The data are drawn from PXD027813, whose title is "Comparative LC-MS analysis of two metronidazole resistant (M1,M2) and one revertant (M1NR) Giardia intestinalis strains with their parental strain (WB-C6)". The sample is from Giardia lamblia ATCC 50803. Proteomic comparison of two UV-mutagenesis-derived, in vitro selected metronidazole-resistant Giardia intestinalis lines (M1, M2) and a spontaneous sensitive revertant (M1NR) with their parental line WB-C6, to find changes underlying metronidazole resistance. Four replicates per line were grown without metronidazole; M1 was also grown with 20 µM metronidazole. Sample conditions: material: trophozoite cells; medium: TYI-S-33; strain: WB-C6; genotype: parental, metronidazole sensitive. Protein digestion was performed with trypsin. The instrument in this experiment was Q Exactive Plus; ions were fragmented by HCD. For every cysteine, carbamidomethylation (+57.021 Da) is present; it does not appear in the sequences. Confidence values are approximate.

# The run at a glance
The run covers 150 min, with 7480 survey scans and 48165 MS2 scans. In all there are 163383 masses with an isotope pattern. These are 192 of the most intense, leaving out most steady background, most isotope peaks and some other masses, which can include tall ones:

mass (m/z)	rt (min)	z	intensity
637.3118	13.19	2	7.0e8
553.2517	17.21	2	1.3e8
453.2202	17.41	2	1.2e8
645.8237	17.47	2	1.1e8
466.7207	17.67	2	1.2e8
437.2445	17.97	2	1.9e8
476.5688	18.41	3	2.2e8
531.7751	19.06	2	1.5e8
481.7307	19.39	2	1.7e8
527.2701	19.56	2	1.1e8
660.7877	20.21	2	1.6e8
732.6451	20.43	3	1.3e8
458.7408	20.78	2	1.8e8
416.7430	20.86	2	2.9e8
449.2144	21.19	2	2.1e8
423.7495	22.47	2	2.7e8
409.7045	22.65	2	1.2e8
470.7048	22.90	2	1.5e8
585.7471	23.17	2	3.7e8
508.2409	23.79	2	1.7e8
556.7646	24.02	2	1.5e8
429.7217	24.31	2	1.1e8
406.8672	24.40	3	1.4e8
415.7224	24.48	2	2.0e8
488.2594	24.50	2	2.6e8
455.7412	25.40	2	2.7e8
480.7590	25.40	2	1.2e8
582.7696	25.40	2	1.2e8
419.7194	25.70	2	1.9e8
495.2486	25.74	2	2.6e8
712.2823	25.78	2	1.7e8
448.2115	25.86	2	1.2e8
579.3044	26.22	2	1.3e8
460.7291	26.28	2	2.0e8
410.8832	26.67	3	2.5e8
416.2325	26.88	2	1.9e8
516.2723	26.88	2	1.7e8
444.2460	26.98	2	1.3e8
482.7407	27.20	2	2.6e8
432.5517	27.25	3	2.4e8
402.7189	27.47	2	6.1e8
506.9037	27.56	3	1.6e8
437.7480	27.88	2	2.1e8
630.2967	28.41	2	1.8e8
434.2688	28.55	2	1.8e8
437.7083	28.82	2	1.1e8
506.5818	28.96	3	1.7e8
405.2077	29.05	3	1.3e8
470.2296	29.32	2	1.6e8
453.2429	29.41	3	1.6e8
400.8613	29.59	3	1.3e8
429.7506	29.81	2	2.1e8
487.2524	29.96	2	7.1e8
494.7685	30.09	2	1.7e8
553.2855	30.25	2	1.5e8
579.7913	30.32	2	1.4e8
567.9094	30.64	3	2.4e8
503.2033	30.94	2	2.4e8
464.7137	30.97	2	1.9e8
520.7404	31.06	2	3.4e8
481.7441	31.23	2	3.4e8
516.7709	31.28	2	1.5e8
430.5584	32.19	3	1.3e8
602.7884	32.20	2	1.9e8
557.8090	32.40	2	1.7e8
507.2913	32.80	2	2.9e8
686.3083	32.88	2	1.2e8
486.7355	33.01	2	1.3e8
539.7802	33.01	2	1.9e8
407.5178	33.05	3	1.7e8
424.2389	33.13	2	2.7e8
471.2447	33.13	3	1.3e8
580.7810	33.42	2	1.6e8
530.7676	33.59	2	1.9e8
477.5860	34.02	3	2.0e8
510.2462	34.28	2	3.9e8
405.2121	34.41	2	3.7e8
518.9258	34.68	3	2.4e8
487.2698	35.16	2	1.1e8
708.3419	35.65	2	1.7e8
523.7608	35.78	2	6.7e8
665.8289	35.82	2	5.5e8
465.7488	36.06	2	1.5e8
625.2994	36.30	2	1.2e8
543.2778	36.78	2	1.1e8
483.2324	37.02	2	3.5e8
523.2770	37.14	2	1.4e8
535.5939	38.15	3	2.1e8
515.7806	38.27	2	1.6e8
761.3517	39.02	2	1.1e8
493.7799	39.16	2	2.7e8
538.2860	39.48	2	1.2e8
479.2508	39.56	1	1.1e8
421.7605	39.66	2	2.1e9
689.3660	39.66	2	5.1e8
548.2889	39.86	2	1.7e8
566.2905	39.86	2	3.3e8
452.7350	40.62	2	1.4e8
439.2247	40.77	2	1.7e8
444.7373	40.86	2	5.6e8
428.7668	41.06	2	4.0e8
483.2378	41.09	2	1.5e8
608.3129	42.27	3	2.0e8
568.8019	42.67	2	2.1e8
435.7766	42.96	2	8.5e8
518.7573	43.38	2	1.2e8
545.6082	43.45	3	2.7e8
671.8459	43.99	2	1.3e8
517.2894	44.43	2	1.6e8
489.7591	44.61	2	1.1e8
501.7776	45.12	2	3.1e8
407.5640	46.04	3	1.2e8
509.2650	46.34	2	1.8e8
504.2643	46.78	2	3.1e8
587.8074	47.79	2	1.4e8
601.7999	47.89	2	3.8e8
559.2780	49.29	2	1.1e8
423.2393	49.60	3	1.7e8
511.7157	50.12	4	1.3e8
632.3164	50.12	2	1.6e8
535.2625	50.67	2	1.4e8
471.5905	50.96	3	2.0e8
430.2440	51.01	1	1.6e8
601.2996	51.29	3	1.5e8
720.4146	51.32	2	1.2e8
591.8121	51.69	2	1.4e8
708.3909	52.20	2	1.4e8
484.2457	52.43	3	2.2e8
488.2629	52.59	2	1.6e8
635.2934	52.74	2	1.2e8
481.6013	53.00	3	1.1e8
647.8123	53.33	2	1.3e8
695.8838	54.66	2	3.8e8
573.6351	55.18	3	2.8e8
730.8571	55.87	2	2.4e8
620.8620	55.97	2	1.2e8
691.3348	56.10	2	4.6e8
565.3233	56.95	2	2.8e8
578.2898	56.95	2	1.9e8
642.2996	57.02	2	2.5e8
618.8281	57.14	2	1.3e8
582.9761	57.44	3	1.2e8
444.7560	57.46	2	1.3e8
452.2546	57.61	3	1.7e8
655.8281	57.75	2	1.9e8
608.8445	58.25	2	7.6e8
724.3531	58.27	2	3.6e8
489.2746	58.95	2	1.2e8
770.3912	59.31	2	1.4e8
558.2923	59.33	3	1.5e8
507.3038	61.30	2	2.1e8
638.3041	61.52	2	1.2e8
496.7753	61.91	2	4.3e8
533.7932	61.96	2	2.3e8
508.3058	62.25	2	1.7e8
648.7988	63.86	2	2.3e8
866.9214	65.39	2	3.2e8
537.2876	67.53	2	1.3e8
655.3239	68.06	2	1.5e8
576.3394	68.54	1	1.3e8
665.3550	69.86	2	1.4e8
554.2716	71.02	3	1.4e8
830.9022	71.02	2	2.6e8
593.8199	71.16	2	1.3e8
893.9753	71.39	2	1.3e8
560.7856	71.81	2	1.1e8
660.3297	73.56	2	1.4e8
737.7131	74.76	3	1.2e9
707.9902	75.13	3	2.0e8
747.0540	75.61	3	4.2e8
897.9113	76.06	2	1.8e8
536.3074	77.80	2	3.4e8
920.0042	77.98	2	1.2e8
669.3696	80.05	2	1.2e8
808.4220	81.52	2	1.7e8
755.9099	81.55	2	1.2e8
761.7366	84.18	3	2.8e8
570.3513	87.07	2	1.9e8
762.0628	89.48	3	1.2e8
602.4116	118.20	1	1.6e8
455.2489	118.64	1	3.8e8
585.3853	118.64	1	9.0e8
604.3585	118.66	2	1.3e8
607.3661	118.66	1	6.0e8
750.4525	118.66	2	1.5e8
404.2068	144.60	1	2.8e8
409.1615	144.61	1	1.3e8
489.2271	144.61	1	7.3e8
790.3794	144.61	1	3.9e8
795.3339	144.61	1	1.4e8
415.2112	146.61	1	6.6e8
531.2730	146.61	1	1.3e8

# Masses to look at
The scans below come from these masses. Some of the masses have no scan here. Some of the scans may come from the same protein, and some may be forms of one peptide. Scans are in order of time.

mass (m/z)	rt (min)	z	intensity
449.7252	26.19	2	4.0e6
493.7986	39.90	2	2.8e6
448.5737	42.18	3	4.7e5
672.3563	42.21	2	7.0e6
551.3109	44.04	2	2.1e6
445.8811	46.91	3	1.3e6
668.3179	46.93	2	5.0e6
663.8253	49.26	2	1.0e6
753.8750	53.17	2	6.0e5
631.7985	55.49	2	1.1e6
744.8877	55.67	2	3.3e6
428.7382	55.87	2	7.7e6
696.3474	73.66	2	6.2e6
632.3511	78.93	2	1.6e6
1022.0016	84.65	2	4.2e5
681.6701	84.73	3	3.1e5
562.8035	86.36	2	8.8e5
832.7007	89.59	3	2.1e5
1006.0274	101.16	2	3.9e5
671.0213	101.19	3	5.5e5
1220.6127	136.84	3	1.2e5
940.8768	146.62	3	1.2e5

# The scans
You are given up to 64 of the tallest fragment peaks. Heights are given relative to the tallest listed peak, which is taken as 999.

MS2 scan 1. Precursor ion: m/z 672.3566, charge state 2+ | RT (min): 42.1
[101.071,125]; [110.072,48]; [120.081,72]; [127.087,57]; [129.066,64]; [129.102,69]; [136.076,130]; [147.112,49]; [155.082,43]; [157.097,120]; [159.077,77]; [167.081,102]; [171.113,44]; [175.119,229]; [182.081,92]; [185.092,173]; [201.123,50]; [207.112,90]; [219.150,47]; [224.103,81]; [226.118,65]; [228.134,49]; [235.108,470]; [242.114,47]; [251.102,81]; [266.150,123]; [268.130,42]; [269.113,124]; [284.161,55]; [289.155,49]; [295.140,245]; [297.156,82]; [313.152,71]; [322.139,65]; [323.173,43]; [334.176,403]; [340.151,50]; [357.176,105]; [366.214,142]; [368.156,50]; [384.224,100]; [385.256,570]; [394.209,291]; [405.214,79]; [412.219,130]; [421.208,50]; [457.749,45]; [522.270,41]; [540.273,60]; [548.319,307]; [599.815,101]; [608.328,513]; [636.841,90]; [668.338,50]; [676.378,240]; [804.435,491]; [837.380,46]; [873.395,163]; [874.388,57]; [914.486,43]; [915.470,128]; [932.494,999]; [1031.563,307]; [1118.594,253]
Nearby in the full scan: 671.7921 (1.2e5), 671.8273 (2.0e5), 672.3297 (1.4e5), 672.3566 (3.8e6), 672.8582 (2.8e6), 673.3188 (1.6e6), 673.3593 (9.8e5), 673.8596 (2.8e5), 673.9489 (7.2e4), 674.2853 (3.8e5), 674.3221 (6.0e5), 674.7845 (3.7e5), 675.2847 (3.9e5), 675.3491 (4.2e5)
Fragment matches:
ion	m/z
y7	932.494
y3	385.256
y10^2	608.328
y6	804.435
y8	1031.563
y4	548.319
b5-H2O	394.209
y9	1118.594
b4-H2O	295.140
y5	676.378
y1	175.119
int PS	185.092
Imm-Y	136.076
b5	412.219
y7-NH3	915.470
a2	101.071
int PSV-H2O	266.150
int PS-CO	157.097
int PS-H2O	167.081
y10-NH3^2	599.815
a5	384.224
y11^2	636.841
int GPS-H2O	224.103
b4	313.152
b3	226.118
b2	129.066
b6	540.273
int GP-CO	127.087
int PSV	284.161
b7	668.338
int VQ	228.134
int GPS	242.114
int GP	155.082
b6-H2O	522.270
Peptide call: AGPSVQQQYPIR
Confidence in the match: 0.99
Competing matches: none close
Protein: Sec61 alpha family protein (GL50803_005744, A0A644F713)

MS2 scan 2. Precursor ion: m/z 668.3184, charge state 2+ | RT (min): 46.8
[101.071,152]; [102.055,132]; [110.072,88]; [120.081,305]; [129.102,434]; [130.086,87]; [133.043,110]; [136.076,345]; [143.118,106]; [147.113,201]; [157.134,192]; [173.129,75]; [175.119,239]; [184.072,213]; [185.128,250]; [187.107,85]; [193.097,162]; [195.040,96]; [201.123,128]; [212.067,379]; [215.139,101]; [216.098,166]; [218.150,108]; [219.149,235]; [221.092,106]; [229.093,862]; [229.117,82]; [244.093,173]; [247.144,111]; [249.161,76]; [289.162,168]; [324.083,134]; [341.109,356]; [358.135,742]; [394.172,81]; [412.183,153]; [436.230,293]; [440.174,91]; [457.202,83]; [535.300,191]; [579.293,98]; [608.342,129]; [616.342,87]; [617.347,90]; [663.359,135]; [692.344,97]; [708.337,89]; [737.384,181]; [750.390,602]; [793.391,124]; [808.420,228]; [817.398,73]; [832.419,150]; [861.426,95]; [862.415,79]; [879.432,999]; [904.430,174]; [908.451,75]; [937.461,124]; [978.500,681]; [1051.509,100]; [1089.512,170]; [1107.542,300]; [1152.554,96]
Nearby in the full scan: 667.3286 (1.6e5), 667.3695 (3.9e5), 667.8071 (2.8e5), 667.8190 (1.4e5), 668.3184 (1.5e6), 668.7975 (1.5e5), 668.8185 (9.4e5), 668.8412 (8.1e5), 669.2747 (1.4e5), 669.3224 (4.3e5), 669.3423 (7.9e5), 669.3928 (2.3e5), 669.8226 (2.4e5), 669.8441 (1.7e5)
Fragment matches:
ion	m/z
y7	879.432
b2	229.093
b3	358.135
y8	978.500
y6	750.390
b2-NH3	212.067
b3-NH3	341.109
Imm-F	120.081
y9	1107.542
y3	436.230
y1	175.119
int VF-CO	219.149
y4	535.300
int NE	244.093
y2	289.162
int SQ	216.098
Imm-Q	101.071
y5	663.359
Imm-E	102.055
int EV-CO	201.123
int VF	247.144
y7-H2O	861.426
b4-NH3	440.174
b4	457.202
int EV	229.117
Peptide call: NNEVESQVFNR
Confidence in the match: 0.99
Competing matches: none close
Protein: Sec61 alpha family protein (GL50803_005744, A0A644F713)
Apparently also in the isolation window: LATNEAEAATFAK/2 at m/z 668.84, with y1 147.113, b2 185.128, y2 218.150, y6 608.342, y7 737.384, y8 808.420, y9 937.461, y10 1051.509, y11 1152.554

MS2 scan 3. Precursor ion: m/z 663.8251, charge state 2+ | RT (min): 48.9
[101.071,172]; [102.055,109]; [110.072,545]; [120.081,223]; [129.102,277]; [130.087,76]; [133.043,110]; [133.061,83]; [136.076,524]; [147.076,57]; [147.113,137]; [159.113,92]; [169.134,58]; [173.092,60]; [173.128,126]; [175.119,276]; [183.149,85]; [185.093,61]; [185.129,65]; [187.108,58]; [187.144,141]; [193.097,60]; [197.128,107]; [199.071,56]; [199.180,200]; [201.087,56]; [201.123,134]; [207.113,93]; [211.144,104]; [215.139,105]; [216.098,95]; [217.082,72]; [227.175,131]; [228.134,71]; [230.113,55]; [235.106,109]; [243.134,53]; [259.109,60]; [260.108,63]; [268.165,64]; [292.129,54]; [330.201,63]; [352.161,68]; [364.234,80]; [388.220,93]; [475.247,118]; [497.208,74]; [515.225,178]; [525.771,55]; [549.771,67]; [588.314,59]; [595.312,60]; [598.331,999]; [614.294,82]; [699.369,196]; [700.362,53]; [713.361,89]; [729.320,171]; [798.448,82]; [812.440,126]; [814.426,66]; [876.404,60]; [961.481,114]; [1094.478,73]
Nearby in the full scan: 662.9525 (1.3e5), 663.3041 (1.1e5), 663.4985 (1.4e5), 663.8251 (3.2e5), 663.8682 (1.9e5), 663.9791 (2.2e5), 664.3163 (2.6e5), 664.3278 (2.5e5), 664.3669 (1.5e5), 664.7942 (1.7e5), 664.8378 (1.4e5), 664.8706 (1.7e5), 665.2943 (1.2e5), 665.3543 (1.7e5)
Fragment matches:
ion	m/z
y6	598.331
Imm-H	110.072
y1	175.119
Imm-F	120.081
b4	515.225
b6	729.320
y9^2	475.247
a1	102.055
y7	713.361
b5	614.294
int HVD	352.161
b2-H2O	259.109
int AGT	230.113
y10^2	525.771
Peptide call: [Acetyl]-SFTHVDPPAGTR
Confidence in the match: 0.99
Competing matches: none close
Protein: Uncharacterized protein (GL50803_0011566, A8B2C4)

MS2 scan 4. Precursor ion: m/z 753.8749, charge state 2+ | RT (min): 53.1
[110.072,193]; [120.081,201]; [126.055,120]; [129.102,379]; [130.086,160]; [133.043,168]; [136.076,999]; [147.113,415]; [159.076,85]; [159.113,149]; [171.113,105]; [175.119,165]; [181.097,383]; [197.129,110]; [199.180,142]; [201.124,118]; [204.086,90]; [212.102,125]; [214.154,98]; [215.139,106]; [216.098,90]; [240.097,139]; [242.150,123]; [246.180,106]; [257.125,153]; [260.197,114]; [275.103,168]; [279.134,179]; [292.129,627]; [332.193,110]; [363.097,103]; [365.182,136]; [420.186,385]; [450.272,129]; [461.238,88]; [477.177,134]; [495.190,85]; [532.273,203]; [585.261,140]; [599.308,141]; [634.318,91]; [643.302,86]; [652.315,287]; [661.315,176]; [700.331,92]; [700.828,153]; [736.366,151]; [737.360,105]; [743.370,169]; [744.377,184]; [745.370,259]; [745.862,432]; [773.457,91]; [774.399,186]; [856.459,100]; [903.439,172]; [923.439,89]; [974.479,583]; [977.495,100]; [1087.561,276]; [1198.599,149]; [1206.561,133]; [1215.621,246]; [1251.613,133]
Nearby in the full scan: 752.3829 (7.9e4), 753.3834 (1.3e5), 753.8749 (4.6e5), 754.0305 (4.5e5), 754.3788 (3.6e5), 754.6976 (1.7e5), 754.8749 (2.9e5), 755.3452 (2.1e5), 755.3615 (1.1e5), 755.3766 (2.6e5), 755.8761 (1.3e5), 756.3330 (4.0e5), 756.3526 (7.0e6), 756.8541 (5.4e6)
Fragment matches:
ion	m/z
Imm-Y	136.076
b2	292.129
y9	974.479
y1	147.113
b3	420.186
y1-H2O	129.102
y10	1087.561
y11	1215.621
y5	532.273
y7	774.399
y6	661.315
y8	903.439
b2-NH3	275.103
y1-NH3	130.086
int QQ	257.125
y11-NH3	1198.599
y11-H2O^2	599.308
int QI	242.150
y2-NH3	201.124
y3	332.193
int QI-CO	214.154
y4	461.238
y6-H2O	643.302
Peptide call: YQQIAELEAENAK
Confidence in the match: 0.99
Competing matches: none close
Protein: Ankyrin repeat protein 3 (GL50803_0014800, A0A644EYB1)

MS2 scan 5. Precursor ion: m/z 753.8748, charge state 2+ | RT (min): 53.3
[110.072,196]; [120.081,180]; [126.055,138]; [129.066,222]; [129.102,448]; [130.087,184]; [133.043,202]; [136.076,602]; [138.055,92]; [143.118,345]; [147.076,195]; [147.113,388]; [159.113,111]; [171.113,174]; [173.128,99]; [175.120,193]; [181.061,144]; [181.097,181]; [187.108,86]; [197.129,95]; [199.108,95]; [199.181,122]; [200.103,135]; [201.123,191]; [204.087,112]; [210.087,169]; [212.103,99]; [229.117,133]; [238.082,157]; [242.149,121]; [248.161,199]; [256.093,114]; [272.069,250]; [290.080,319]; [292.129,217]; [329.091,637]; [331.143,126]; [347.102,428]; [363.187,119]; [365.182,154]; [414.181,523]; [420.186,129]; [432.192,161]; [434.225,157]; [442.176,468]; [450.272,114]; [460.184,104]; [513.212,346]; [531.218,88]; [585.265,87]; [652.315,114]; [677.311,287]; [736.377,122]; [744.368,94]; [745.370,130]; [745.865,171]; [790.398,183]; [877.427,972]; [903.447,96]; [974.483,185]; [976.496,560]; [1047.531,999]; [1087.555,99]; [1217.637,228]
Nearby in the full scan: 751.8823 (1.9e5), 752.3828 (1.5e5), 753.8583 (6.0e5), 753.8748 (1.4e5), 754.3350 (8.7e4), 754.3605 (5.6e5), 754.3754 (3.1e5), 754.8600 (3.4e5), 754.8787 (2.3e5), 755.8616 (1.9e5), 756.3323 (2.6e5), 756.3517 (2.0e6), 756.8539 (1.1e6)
The same precursor as scan 4 and at about the same time. Shared peaks include scan 4's b2, b3, y1, y8, y9 and y10.
Fragment matches:
ion	m/z
Imm-Y	136.076
y1-H2O	129.102
y1	147.113
b2	292.129
y2-NH3	201.123
y9	974.483
y1-NH3	130.087
parent-NH3^2 isotope	745.865
parent-NH3^2	745.370
b3	420.186
y10	1087.555
y8	903.447
Peptide call: YQQIAELEAENAK
Confidence in the match: 0.65
Competing matches: none close
Protein: Ankyrin repeat protein 3 (GL50803_0014800, A0A644EYB1), if the peptide is right

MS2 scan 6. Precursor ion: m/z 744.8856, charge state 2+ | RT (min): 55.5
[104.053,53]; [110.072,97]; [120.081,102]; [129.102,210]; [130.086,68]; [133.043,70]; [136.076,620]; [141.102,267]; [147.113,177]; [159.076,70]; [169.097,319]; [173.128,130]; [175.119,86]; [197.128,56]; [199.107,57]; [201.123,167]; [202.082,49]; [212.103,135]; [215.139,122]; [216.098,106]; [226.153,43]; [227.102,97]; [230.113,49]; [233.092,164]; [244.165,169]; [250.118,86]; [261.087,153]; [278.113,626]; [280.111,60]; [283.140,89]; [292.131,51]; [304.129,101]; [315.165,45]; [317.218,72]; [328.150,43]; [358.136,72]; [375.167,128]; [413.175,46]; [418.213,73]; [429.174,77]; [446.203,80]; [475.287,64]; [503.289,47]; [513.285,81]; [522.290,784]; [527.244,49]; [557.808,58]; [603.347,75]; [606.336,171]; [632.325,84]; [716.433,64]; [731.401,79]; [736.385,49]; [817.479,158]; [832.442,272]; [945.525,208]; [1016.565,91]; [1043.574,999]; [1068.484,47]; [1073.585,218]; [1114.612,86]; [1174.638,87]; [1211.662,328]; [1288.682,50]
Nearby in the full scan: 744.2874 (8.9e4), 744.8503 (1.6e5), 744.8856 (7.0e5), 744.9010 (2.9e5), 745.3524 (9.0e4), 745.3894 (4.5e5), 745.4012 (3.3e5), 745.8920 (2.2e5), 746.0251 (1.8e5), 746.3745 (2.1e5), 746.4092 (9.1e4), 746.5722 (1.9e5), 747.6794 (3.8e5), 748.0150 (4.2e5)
Fragment matches:
ion	m/z
y9	1043.574
y9^2	522.290
b2	278.113
Imm-Y	136.076
y11	1211.662
int PA	169.097
int PA-CO	141.102
y1-H2O	129.102
y1	147.113
y11^2	606.336
int SL	201.123
y7	817.479
b2-NH3	261.087
int NP	212.103
int SL-CO	173.128
b3	375.167
int TL	215.139
int QS	216.098
int PE	227.102
int NPA	283.140
y10	1114.612
a2	250.118
y9-H2O^2	513.285
b4	446.203
b4-NH3	429.174
y5	603.347
b3-NH3	358.136
y1-NH3	130.086
y6	716.433
y4	475.287
y10^2	557.808
int PE-CO	199.107
int TL-H2O	197.128
int PET	328.150
Peptide call: YNPAPETLQQSLK
Confidence in the match: 0.99
Competing matches: none close
Protein: Ankyrin repeat protein 3 (GL50803_0014800, A0A644EYB1)

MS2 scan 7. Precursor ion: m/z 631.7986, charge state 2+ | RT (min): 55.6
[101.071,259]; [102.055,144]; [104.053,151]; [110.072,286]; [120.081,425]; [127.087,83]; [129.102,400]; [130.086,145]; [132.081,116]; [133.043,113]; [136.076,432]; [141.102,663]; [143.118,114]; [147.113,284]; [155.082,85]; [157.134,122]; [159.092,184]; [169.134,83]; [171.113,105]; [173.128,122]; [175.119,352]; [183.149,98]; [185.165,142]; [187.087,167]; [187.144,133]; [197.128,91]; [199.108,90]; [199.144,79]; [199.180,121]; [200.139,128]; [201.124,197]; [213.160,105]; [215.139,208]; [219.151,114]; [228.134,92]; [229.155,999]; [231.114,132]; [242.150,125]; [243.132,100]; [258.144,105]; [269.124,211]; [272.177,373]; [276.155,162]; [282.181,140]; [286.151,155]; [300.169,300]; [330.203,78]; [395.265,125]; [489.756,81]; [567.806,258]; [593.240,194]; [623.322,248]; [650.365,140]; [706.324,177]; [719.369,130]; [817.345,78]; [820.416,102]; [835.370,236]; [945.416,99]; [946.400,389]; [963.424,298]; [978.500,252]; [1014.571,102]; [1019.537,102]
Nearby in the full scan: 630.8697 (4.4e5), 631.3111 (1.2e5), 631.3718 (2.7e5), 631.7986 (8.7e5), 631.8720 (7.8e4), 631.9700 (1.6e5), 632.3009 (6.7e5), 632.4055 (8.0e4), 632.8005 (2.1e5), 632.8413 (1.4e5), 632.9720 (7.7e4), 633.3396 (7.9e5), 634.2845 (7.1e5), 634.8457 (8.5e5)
Fragment matches:
ion	m/z
y1-H2O	129.102
y8-NH3	946.400
a2	272.177
b2	300.169
y8	963.424
y1	147.113
Imm-Q	101.071
y7	835.370
y5	593.240
Imm-W	159.092
y6	706.324
y2	276.155
y1-NH3	130.086
Imm-E	102.055
y2-H2O	258.144
y8-H2O	945.416
Peptide call: LWQELSDDEK
Confidence in the match: 0.99
Competing matches: none close
Protein: HMG (High mobility group) box-containing protein (GL50803_0014064, A8B715)

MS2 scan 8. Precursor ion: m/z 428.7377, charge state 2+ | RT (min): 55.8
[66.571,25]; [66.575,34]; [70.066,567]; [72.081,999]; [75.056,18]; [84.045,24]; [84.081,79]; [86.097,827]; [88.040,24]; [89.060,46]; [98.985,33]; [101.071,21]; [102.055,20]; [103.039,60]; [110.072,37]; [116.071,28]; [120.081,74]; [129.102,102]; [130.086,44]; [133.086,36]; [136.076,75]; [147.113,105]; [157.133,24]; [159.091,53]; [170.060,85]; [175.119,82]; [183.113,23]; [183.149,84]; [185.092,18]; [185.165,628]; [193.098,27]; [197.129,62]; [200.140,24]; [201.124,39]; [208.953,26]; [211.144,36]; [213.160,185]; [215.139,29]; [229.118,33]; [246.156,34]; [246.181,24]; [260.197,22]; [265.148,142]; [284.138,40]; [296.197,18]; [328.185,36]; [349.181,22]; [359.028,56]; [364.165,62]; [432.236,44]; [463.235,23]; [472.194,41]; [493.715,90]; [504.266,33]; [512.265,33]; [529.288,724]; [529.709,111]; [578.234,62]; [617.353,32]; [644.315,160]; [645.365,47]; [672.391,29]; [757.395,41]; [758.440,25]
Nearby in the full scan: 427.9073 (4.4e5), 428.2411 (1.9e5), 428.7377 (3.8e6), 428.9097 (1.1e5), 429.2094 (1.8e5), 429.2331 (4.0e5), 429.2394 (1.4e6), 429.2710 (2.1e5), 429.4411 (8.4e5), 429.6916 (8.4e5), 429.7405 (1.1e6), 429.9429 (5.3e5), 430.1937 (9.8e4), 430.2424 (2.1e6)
Fragment matches:
ion	m/z
Imm-V	72.081
Imm-L/I	86.097
y4	529.288
a2	185.165
Imm-P	70.066
b2	213.160
y5	644.315
y4^2	265.148
y1	175.119
Imm-W	159.091
y3	432.236
y6	757.395
int PW	284.138
int LD-CO	201.124
b3	328.185
y2	246.156
int LD	229.118
y4-NH3	512.265
Imm-D	88.040
Peptide call: VLDPWAR
Confidence in the match: 0.99
Competing matches: none close
Protein: Sec61 alpha family protein (GL50803_005744, A0A644F713)

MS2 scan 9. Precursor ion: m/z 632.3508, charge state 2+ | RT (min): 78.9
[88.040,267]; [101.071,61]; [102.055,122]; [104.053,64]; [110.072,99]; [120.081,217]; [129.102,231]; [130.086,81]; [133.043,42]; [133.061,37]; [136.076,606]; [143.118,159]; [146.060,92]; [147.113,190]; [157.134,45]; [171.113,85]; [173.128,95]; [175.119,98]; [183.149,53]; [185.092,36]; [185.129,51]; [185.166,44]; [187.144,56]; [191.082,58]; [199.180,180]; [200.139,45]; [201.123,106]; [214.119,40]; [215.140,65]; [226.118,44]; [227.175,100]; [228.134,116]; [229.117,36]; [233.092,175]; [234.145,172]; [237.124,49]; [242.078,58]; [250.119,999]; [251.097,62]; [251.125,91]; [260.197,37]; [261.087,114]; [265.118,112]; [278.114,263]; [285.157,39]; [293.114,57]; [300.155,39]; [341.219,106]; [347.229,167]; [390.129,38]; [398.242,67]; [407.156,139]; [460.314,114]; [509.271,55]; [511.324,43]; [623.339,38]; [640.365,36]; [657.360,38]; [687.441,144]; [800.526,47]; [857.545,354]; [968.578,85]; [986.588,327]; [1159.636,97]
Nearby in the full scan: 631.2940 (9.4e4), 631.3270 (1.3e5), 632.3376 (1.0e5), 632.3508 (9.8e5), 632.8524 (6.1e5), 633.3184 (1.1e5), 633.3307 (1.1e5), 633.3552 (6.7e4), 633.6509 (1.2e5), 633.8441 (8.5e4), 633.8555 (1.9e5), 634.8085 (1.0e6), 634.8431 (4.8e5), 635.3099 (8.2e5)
Fragment matches:
ion	m/z
a2	250.119
Imm-Y	136.076
y8	857.545
y9	986.588
b2	278.114
y1-H2O	129.102
y1	147.113
int LL-CO	199.180
y2	234.145
y3	347.229
int GI-CO	143.118
y6	687.441
b3	407.156
Imm-E	102.055
int IN	228.134
y4	460.314
b2-NH3	261.087
int YE-CO	265.118
int LS	201.123
int INL	341.219
int LL	227.175
int LS-CO	173.128
int GI	171.113
y9-H2O	968.578
y1-NH3	130.086
int GINL	398.242
int YE	293.114
y7	800.526
int IN-CO	200.139
int GIN	285.157
int EGI	300.155
b3-NH3	390.129
parent-H2O^2	623.339
Peptide call: NYEGINLLLSK
Confidence in the match: 0.99
Competing matches: none close
Protein: Ankyrin repeat protein 3 (GL50803_0014800, A0A644EYB1)

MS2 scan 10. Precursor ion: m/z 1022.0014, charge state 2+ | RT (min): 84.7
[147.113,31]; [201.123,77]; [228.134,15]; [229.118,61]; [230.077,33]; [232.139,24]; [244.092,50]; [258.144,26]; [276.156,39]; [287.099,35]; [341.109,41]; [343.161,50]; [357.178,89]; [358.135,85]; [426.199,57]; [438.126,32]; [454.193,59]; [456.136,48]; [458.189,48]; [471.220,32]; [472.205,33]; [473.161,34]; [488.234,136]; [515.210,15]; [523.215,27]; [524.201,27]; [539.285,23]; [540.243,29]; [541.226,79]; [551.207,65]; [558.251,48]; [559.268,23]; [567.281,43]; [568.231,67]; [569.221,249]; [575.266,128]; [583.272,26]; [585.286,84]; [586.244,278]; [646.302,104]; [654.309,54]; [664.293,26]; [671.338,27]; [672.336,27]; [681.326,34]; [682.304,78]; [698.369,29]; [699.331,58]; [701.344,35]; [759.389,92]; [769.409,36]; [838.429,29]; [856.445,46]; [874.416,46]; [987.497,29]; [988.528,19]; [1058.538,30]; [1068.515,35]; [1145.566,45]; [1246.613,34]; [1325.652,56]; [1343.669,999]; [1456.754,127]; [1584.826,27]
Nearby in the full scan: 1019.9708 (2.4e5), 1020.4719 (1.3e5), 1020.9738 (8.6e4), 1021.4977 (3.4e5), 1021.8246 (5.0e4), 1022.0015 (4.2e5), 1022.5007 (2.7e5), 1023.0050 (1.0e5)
Fragment matches:
ion	m/z
y13	1343.669
b6	586.244
b6-NH3	569.221
y4	488.234
y5	575.266
y14	1456.754
y6	646.302
y7	759.389
int DGAI	357.178
int NDGA	358.135
int PTSALD	585.286
b7-NH3	682.304
a2	201.123
b6-H2O	568.231
b2	229.118
b7	699.331
y13-H2O	1325.652
b3	343.161
int DGA	244.092
b4	458.189
a6	558.251
y8	874.416
y11	1145.566
y2	276.156
int NDG	287.099
y12	1246.613
b7-H2O	681.326
int ND	230.077
y1	147.113
y10	1058.538
y9	987.497
y13^2	672.336
y16	1584.826
a7	671.338
y2-H2O	258.144
b5	515.210
int LN	228.134
Peptide call: DLNDGAIPTSALDIASPDEK via the M+1 peak
Confidence in the match: 0.99
Competing matches: none close
Protein: Spastin (GL50803_0094322, A8BHB1)

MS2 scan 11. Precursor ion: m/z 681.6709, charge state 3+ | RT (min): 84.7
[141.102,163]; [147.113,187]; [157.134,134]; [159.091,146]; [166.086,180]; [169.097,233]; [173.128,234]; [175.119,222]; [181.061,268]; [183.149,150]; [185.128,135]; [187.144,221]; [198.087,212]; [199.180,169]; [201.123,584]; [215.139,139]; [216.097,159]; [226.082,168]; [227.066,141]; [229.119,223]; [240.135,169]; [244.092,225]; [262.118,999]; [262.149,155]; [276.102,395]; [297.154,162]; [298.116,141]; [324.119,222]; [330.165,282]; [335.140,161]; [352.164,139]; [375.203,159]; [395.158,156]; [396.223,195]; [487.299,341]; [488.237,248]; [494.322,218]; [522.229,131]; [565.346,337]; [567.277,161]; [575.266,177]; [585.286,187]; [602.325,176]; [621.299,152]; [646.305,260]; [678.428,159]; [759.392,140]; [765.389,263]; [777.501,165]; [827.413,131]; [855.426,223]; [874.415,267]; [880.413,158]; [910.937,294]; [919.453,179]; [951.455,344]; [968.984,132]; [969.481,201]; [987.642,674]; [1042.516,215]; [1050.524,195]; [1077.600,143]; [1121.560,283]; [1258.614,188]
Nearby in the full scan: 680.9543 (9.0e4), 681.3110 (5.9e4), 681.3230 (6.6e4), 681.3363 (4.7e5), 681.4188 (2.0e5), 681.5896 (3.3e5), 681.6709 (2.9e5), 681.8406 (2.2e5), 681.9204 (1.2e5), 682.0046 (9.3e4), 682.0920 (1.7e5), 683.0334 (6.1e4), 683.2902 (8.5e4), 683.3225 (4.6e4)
Fragment matches:
ion	m/z
a2	201.123
y8	874.415
y6	646.305
y4	488.237
b2	229.119
y9-H2O	969.481
y1	147.113
y5	575.266
b9-NH3	880.413
y7	759.392
Peptide call: DLNDGAIPTSALDIASPDEK via the M+1 peak
Confidence in the match: 0.90
Competing matches: none close
Protein: Spastin (GL50803_0094322, A8BHB1)

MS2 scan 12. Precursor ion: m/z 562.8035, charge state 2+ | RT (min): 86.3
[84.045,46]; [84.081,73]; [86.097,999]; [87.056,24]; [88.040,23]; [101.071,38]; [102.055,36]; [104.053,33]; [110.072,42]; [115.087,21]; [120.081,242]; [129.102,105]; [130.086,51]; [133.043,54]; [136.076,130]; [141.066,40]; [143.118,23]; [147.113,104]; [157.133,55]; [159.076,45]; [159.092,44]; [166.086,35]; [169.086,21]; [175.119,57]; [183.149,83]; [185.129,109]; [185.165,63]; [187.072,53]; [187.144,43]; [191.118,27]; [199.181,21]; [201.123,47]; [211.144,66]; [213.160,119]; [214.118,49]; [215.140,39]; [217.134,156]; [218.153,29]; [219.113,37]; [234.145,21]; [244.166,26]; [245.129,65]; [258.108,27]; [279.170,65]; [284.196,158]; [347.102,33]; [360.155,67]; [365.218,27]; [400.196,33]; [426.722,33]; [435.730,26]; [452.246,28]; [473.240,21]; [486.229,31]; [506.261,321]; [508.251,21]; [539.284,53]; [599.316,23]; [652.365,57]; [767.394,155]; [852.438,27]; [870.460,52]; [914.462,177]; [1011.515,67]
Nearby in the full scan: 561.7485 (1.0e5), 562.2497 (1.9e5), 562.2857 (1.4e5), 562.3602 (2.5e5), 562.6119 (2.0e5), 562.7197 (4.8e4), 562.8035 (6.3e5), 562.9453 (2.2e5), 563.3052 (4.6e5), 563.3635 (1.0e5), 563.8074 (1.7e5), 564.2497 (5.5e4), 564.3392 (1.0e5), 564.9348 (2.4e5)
Fragment matches:
ion	m/z
Imm-L/I	86.097
y9^2	506.261
Imm-F	120.081
y8	914.462
int PF-CO	217.134
y7	767.394
y1-H2O	129.102
y1	147.113
a2	183.149
Imm-K-NH3	84.081
int PFD	360.155
y9	1011.515
b2	211.144
int PF	245.129
y6	652.365
y5	539.284
y1-NH3	130.086
y2-NH3	201.123
int FA	219.113
y2	218.153
y4	452.246
y3	365.218
int FA-CO	191.118
Imm-D	88.040
b4	473.240
Peptide call: IPFDLSSFAK
Confidence in the match: 0.99
Competing matches: none close
Protein: Spastin (GL50803_0094322, A8BHB1)

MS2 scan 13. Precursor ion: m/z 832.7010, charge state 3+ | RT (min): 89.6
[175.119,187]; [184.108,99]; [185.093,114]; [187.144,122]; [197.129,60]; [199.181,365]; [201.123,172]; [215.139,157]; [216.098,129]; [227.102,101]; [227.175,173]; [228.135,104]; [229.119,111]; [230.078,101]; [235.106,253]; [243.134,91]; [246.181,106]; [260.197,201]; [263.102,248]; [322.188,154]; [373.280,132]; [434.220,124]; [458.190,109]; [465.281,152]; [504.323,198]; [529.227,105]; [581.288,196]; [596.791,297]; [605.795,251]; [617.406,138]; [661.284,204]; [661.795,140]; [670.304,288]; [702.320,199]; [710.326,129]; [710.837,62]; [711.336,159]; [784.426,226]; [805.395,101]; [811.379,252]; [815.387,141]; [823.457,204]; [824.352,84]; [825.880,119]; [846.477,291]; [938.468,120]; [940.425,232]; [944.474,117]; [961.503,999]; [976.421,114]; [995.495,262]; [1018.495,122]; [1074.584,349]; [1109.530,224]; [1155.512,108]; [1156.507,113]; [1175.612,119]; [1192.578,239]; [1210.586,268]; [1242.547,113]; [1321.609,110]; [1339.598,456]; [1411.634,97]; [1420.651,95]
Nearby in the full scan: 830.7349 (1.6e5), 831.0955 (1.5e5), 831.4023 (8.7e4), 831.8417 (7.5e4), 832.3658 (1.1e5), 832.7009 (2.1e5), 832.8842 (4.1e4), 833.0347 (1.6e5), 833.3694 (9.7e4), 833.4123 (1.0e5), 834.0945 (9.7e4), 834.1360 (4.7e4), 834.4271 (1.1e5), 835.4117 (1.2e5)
Fragment matches:
ion	m/z
y11	1339.598
y11^2	670.304
a2	235.106
y6	811.379
b2	263.102
y7	940.425
y4	581.288
y1	175.119
y5 isotope	711.336
y11-NH3^2	661.795
y5	710.326
y3	434.220
y10	1242.547
b10	1156.507
y9	1155.512
int PSSQE	529.227
Peptide call: DFIGCDTYIAPSSQETEFMQR via the M+1 peak
Confidence in the match: 0.99
Competing matches: none close
Protein: Spastin (GL50803_0094322, A8BHB1)

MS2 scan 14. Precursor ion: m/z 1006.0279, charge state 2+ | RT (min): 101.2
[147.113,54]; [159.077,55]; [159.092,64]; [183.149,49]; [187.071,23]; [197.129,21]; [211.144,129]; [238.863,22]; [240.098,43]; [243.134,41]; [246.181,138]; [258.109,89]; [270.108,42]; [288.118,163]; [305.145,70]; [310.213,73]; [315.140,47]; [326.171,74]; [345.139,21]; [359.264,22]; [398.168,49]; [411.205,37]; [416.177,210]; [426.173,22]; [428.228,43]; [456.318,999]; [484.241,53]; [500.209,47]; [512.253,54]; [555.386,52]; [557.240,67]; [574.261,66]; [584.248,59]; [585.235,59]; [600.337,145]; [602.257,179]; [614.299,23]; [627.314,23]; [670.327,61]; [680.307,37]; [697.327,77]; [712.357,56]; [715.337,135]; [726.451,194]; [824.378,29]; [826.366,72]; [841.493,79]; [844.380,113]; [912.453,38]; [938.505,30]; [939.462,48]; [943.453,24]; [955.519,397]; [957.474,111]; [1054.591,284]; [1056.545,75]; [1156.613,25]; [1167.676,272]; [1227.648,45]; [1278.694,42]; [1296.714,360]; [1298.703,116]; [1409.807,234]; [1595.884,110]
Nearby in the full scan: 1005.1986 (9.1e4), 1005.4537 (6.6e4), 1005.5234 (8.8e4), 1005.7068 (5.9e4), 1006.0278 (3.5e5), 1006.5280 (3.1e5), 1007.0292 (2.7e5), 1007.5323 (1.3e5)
Fragment matches:
ion	m/z
y4	456.318
y9	955.519
y12	1296.714
y10	1054.591
y11	1167.676
y13	1409.807
b4	416.177
y7	726.451
b5	602.257
b3	288.118
y2	246.181
b6	715.337
int PL	211.144
b7	844.380
b8	957.474
y14	1595.884
int EQ	258.109
b6-H2O	697.327
b9	1056.545
int VPL	310.213
b7-H2O	826.366
a5	574.261
Imm-W	159.092
b5-NH3	585.235
b5-H2O	584.248
b2	159.077
y1	147.113
y5	555.386
int PL-CO	183.149
b4-H2O	398.168
b8-H2O	939.462
int EQ-H2O	240.098
int QWL	428.228
b3-H2O	270.108
y12-H2O	1278.694
int LE	243.134
y9-NH3	938.505
y3	359.264
int VP	197.129
Peptide call: TGEQWLELVNDGNVPLVK
Confidence in the match: 0.99
Competing matches: none close
Protein: Ankyrin repeat protein 3 (GL50803_0014800, A0A644EYB1)
Apparently also in the isolation window: GESPIDIAASLGGEIPQEVK/2 at m/z 1005.52, with b2 187.071, b5 484.241, y5 600.337, y11 1156.613, y13 1298.703

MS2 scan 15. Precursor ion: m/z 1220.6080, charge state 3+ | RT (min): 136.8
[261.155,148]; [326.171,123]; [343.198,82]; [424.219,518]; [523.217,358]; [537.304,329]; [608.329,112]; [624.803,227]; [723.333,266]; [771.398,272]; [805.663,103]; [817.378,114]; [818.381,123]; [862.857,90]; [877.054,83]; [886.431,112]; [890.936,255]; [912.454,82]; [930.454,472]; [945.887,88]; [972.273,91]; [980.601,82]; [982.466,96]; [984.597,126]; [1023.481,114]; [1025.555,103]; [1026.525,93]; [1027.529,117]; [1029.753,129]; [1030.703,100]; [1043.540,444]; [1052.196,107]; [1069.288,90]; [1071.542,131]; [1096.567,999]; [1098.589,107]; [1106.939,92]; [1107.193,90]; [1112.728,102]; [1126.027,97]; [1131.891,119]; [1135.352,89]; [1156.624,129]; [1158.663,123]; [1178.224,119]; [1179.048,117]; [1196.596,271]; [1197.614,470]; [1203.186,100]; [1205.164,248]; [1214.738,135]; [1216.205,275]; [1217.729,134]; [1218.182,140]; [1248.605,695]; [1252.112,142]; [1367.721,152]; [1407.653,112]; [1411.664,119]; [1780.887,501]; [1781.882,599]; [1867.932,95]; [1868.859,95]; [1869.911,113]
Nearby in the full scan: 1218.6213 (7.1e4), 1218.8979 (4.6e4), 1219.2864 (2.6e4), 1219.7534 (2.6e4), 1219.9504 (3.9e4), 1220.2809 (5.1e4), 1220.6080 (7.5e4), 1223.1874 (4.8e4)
Fragment matches:
ion	m/z
y9	1096.567
y16 isotope	1781.882
y3	424.219
y16	1780.887
b8	930.454
y10	1197.614
b9	1043.540
int PYFD	523.217
y4	537.304
y6	771.398
int PYFDLS	723.333
y16^2	890.936
y12	1367.721
y2	261.155
y22^2	1252.112
b10	1156.624
b7 isotope	818.381
int PID	326.171
b9-NH3 isotope	1027.529
b7	817.378
y5	608.329
y7	886.431
y17	1867.932
b9-NH3	1026.525
int TQI	343.198
b8-H2O	912.454
Peptide call: EMLDVTQILLPYFDLSPDSNGLTPIDYAIYNK via the M+1 peak
Confidence in the match: 0.70
Competing matches: EMLDVTQILLPYFDLSPDSN[Deamidated]GLTPIDYAIYNK [0.15]
Protein: Ankyrin repeat protein 3 (GL50803_0014800, A0A644EYB1)

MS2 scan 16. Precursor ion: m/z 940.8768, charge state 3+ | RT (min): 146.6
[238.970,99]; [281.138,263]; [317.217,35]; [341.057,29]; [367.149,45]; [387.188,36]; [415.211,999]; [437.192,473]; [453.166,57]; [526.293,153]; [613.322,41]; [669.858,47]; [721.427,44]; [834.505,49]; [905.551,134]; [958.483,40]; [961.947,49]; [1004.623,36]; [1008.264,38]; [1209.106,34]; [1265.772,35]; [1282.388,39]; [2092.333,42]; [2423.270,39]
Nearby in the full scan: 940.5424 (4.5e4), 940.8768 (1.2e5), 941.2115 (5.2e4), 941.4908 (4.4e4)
Fragment matches:
ion	m/z
y8	905.551
y7	834.505
y6	721.427
b9	958.483
b4	387.188
y9	1004.623
y3	317.217
Peptide call: DGLTNVMNIIATLVVFLVAIYLQGIK via the M+2 peak
Confidence in the match: 0.90
Competing matches: none close
Protein: Sec61 alpha family protein (GL50803_005744, A0A644F713)

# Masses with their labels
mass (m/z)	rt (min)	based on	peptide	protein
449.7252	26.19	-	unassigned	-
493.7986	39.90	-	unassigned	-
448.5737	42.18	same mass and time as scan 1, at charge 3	AGPSVQQQYPIR	Sec61 alpha family protein (A0A644F713)
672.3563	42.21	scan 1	AGPSVQQQYPIR	Sec61 alpha family protein (A0A644F713)
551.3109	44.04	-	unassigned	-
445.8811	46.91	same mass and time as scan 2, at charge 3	NNEVESQVFNR	Sec61 alpha family protein (A0A644F713)
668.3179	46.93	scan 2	NNEVESQVFNR	Sec61 alpha family protein (A0A644F713)
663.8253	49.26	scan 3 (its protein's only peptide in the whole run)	[Acetyl]-SFTHVDPPAGTR	Uncharacterized protein (A8B2C4) (rests on one peptide)
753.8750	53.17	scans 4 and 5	YQQIAELEAENAK	Ankyrin repeat protein 3 (A0A644EYB1)
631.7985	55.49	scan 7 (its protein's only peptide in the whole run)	LWQELSDDEK	HMG (High mobility group) box-containing protein (A8B715) (rests on one peptide)
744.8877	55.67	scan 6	YNPAPETLQQSLK	Ankyrin repeat protein 3 (A0A644EYB1)
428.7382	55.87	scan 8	VLDPWAR	Sec61 alpha family protein (A0A644F713)
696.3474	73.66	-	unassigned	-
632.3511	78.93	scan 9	NYEGINLLLSK	Ankyrin repeat protein 3 (A0A644EYB1)
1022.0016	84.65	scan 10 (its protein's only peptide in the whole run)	DLNDGAIPTSALDIASPDEK via the M+1 peak	Spastin (A8BHB1) (rests on one peptide)
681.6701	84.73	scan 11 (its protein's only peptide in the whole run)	DLNDGAIPTSALDIASPDEK via the M+1 peak	Spastin (A8BHB1) (rests on one peptide)
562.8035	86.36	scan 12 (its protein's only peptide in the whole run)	IPFDLSSFAK	Spastin (A8BHB1) (rests on one peptide)
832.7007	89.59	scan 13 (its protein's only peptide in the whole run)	DFIGCDTYIAPSSQETEFMQR via the M+1 peak	Spastin (A8BHB1) (rests on one peptide)
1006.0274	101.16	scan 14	TGEQWLELVNDGNVPLVK	Ankyrin repeat protein 3 (A0A644EYB1)
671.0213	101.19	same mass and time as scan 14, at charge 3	TGEQWLELVNDGNVPLVK	Ankyrin repeat protein 3 (A0A644EYB1)
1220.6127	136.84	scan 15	EMLDVTQILLPYFDLSPDSNGLTPIDYAIYNK via the M+1 peak (uncertain)	Ankyrin repeat protein 3 (A0A644EYB1)
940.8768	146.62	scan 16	DGLTNVMNIIATLVVFLVAIYLQGIK via the M+2 peak	Sec61 alpha family protein (A0A644F713)

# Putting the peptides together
- Scans 1, 2, 8 and 16: 4 peptides of Sec61 alpha family protein (GL50803_005744, A0A644F713). These scans cover residues 8-14, 105-115, 238-263 and 273-284 of its 472 residues.
- Scans 4, 6, 9, 14 and 15: 5 peptides of Ankyrin repeat protein 3 (GL50803_0014800, A0A644EYB1). These scans cover residues 7-24, 111-166 and 319-331 of its 391 residues. Scan 5 may belong here too.
- Scans 10, 11, 12 and 13: 3 peptides of Spastin (GL50803_0094322, A8BHB1). These scans cover residues 460-479, 683-703 and 1028-1037 of its 1118 residues.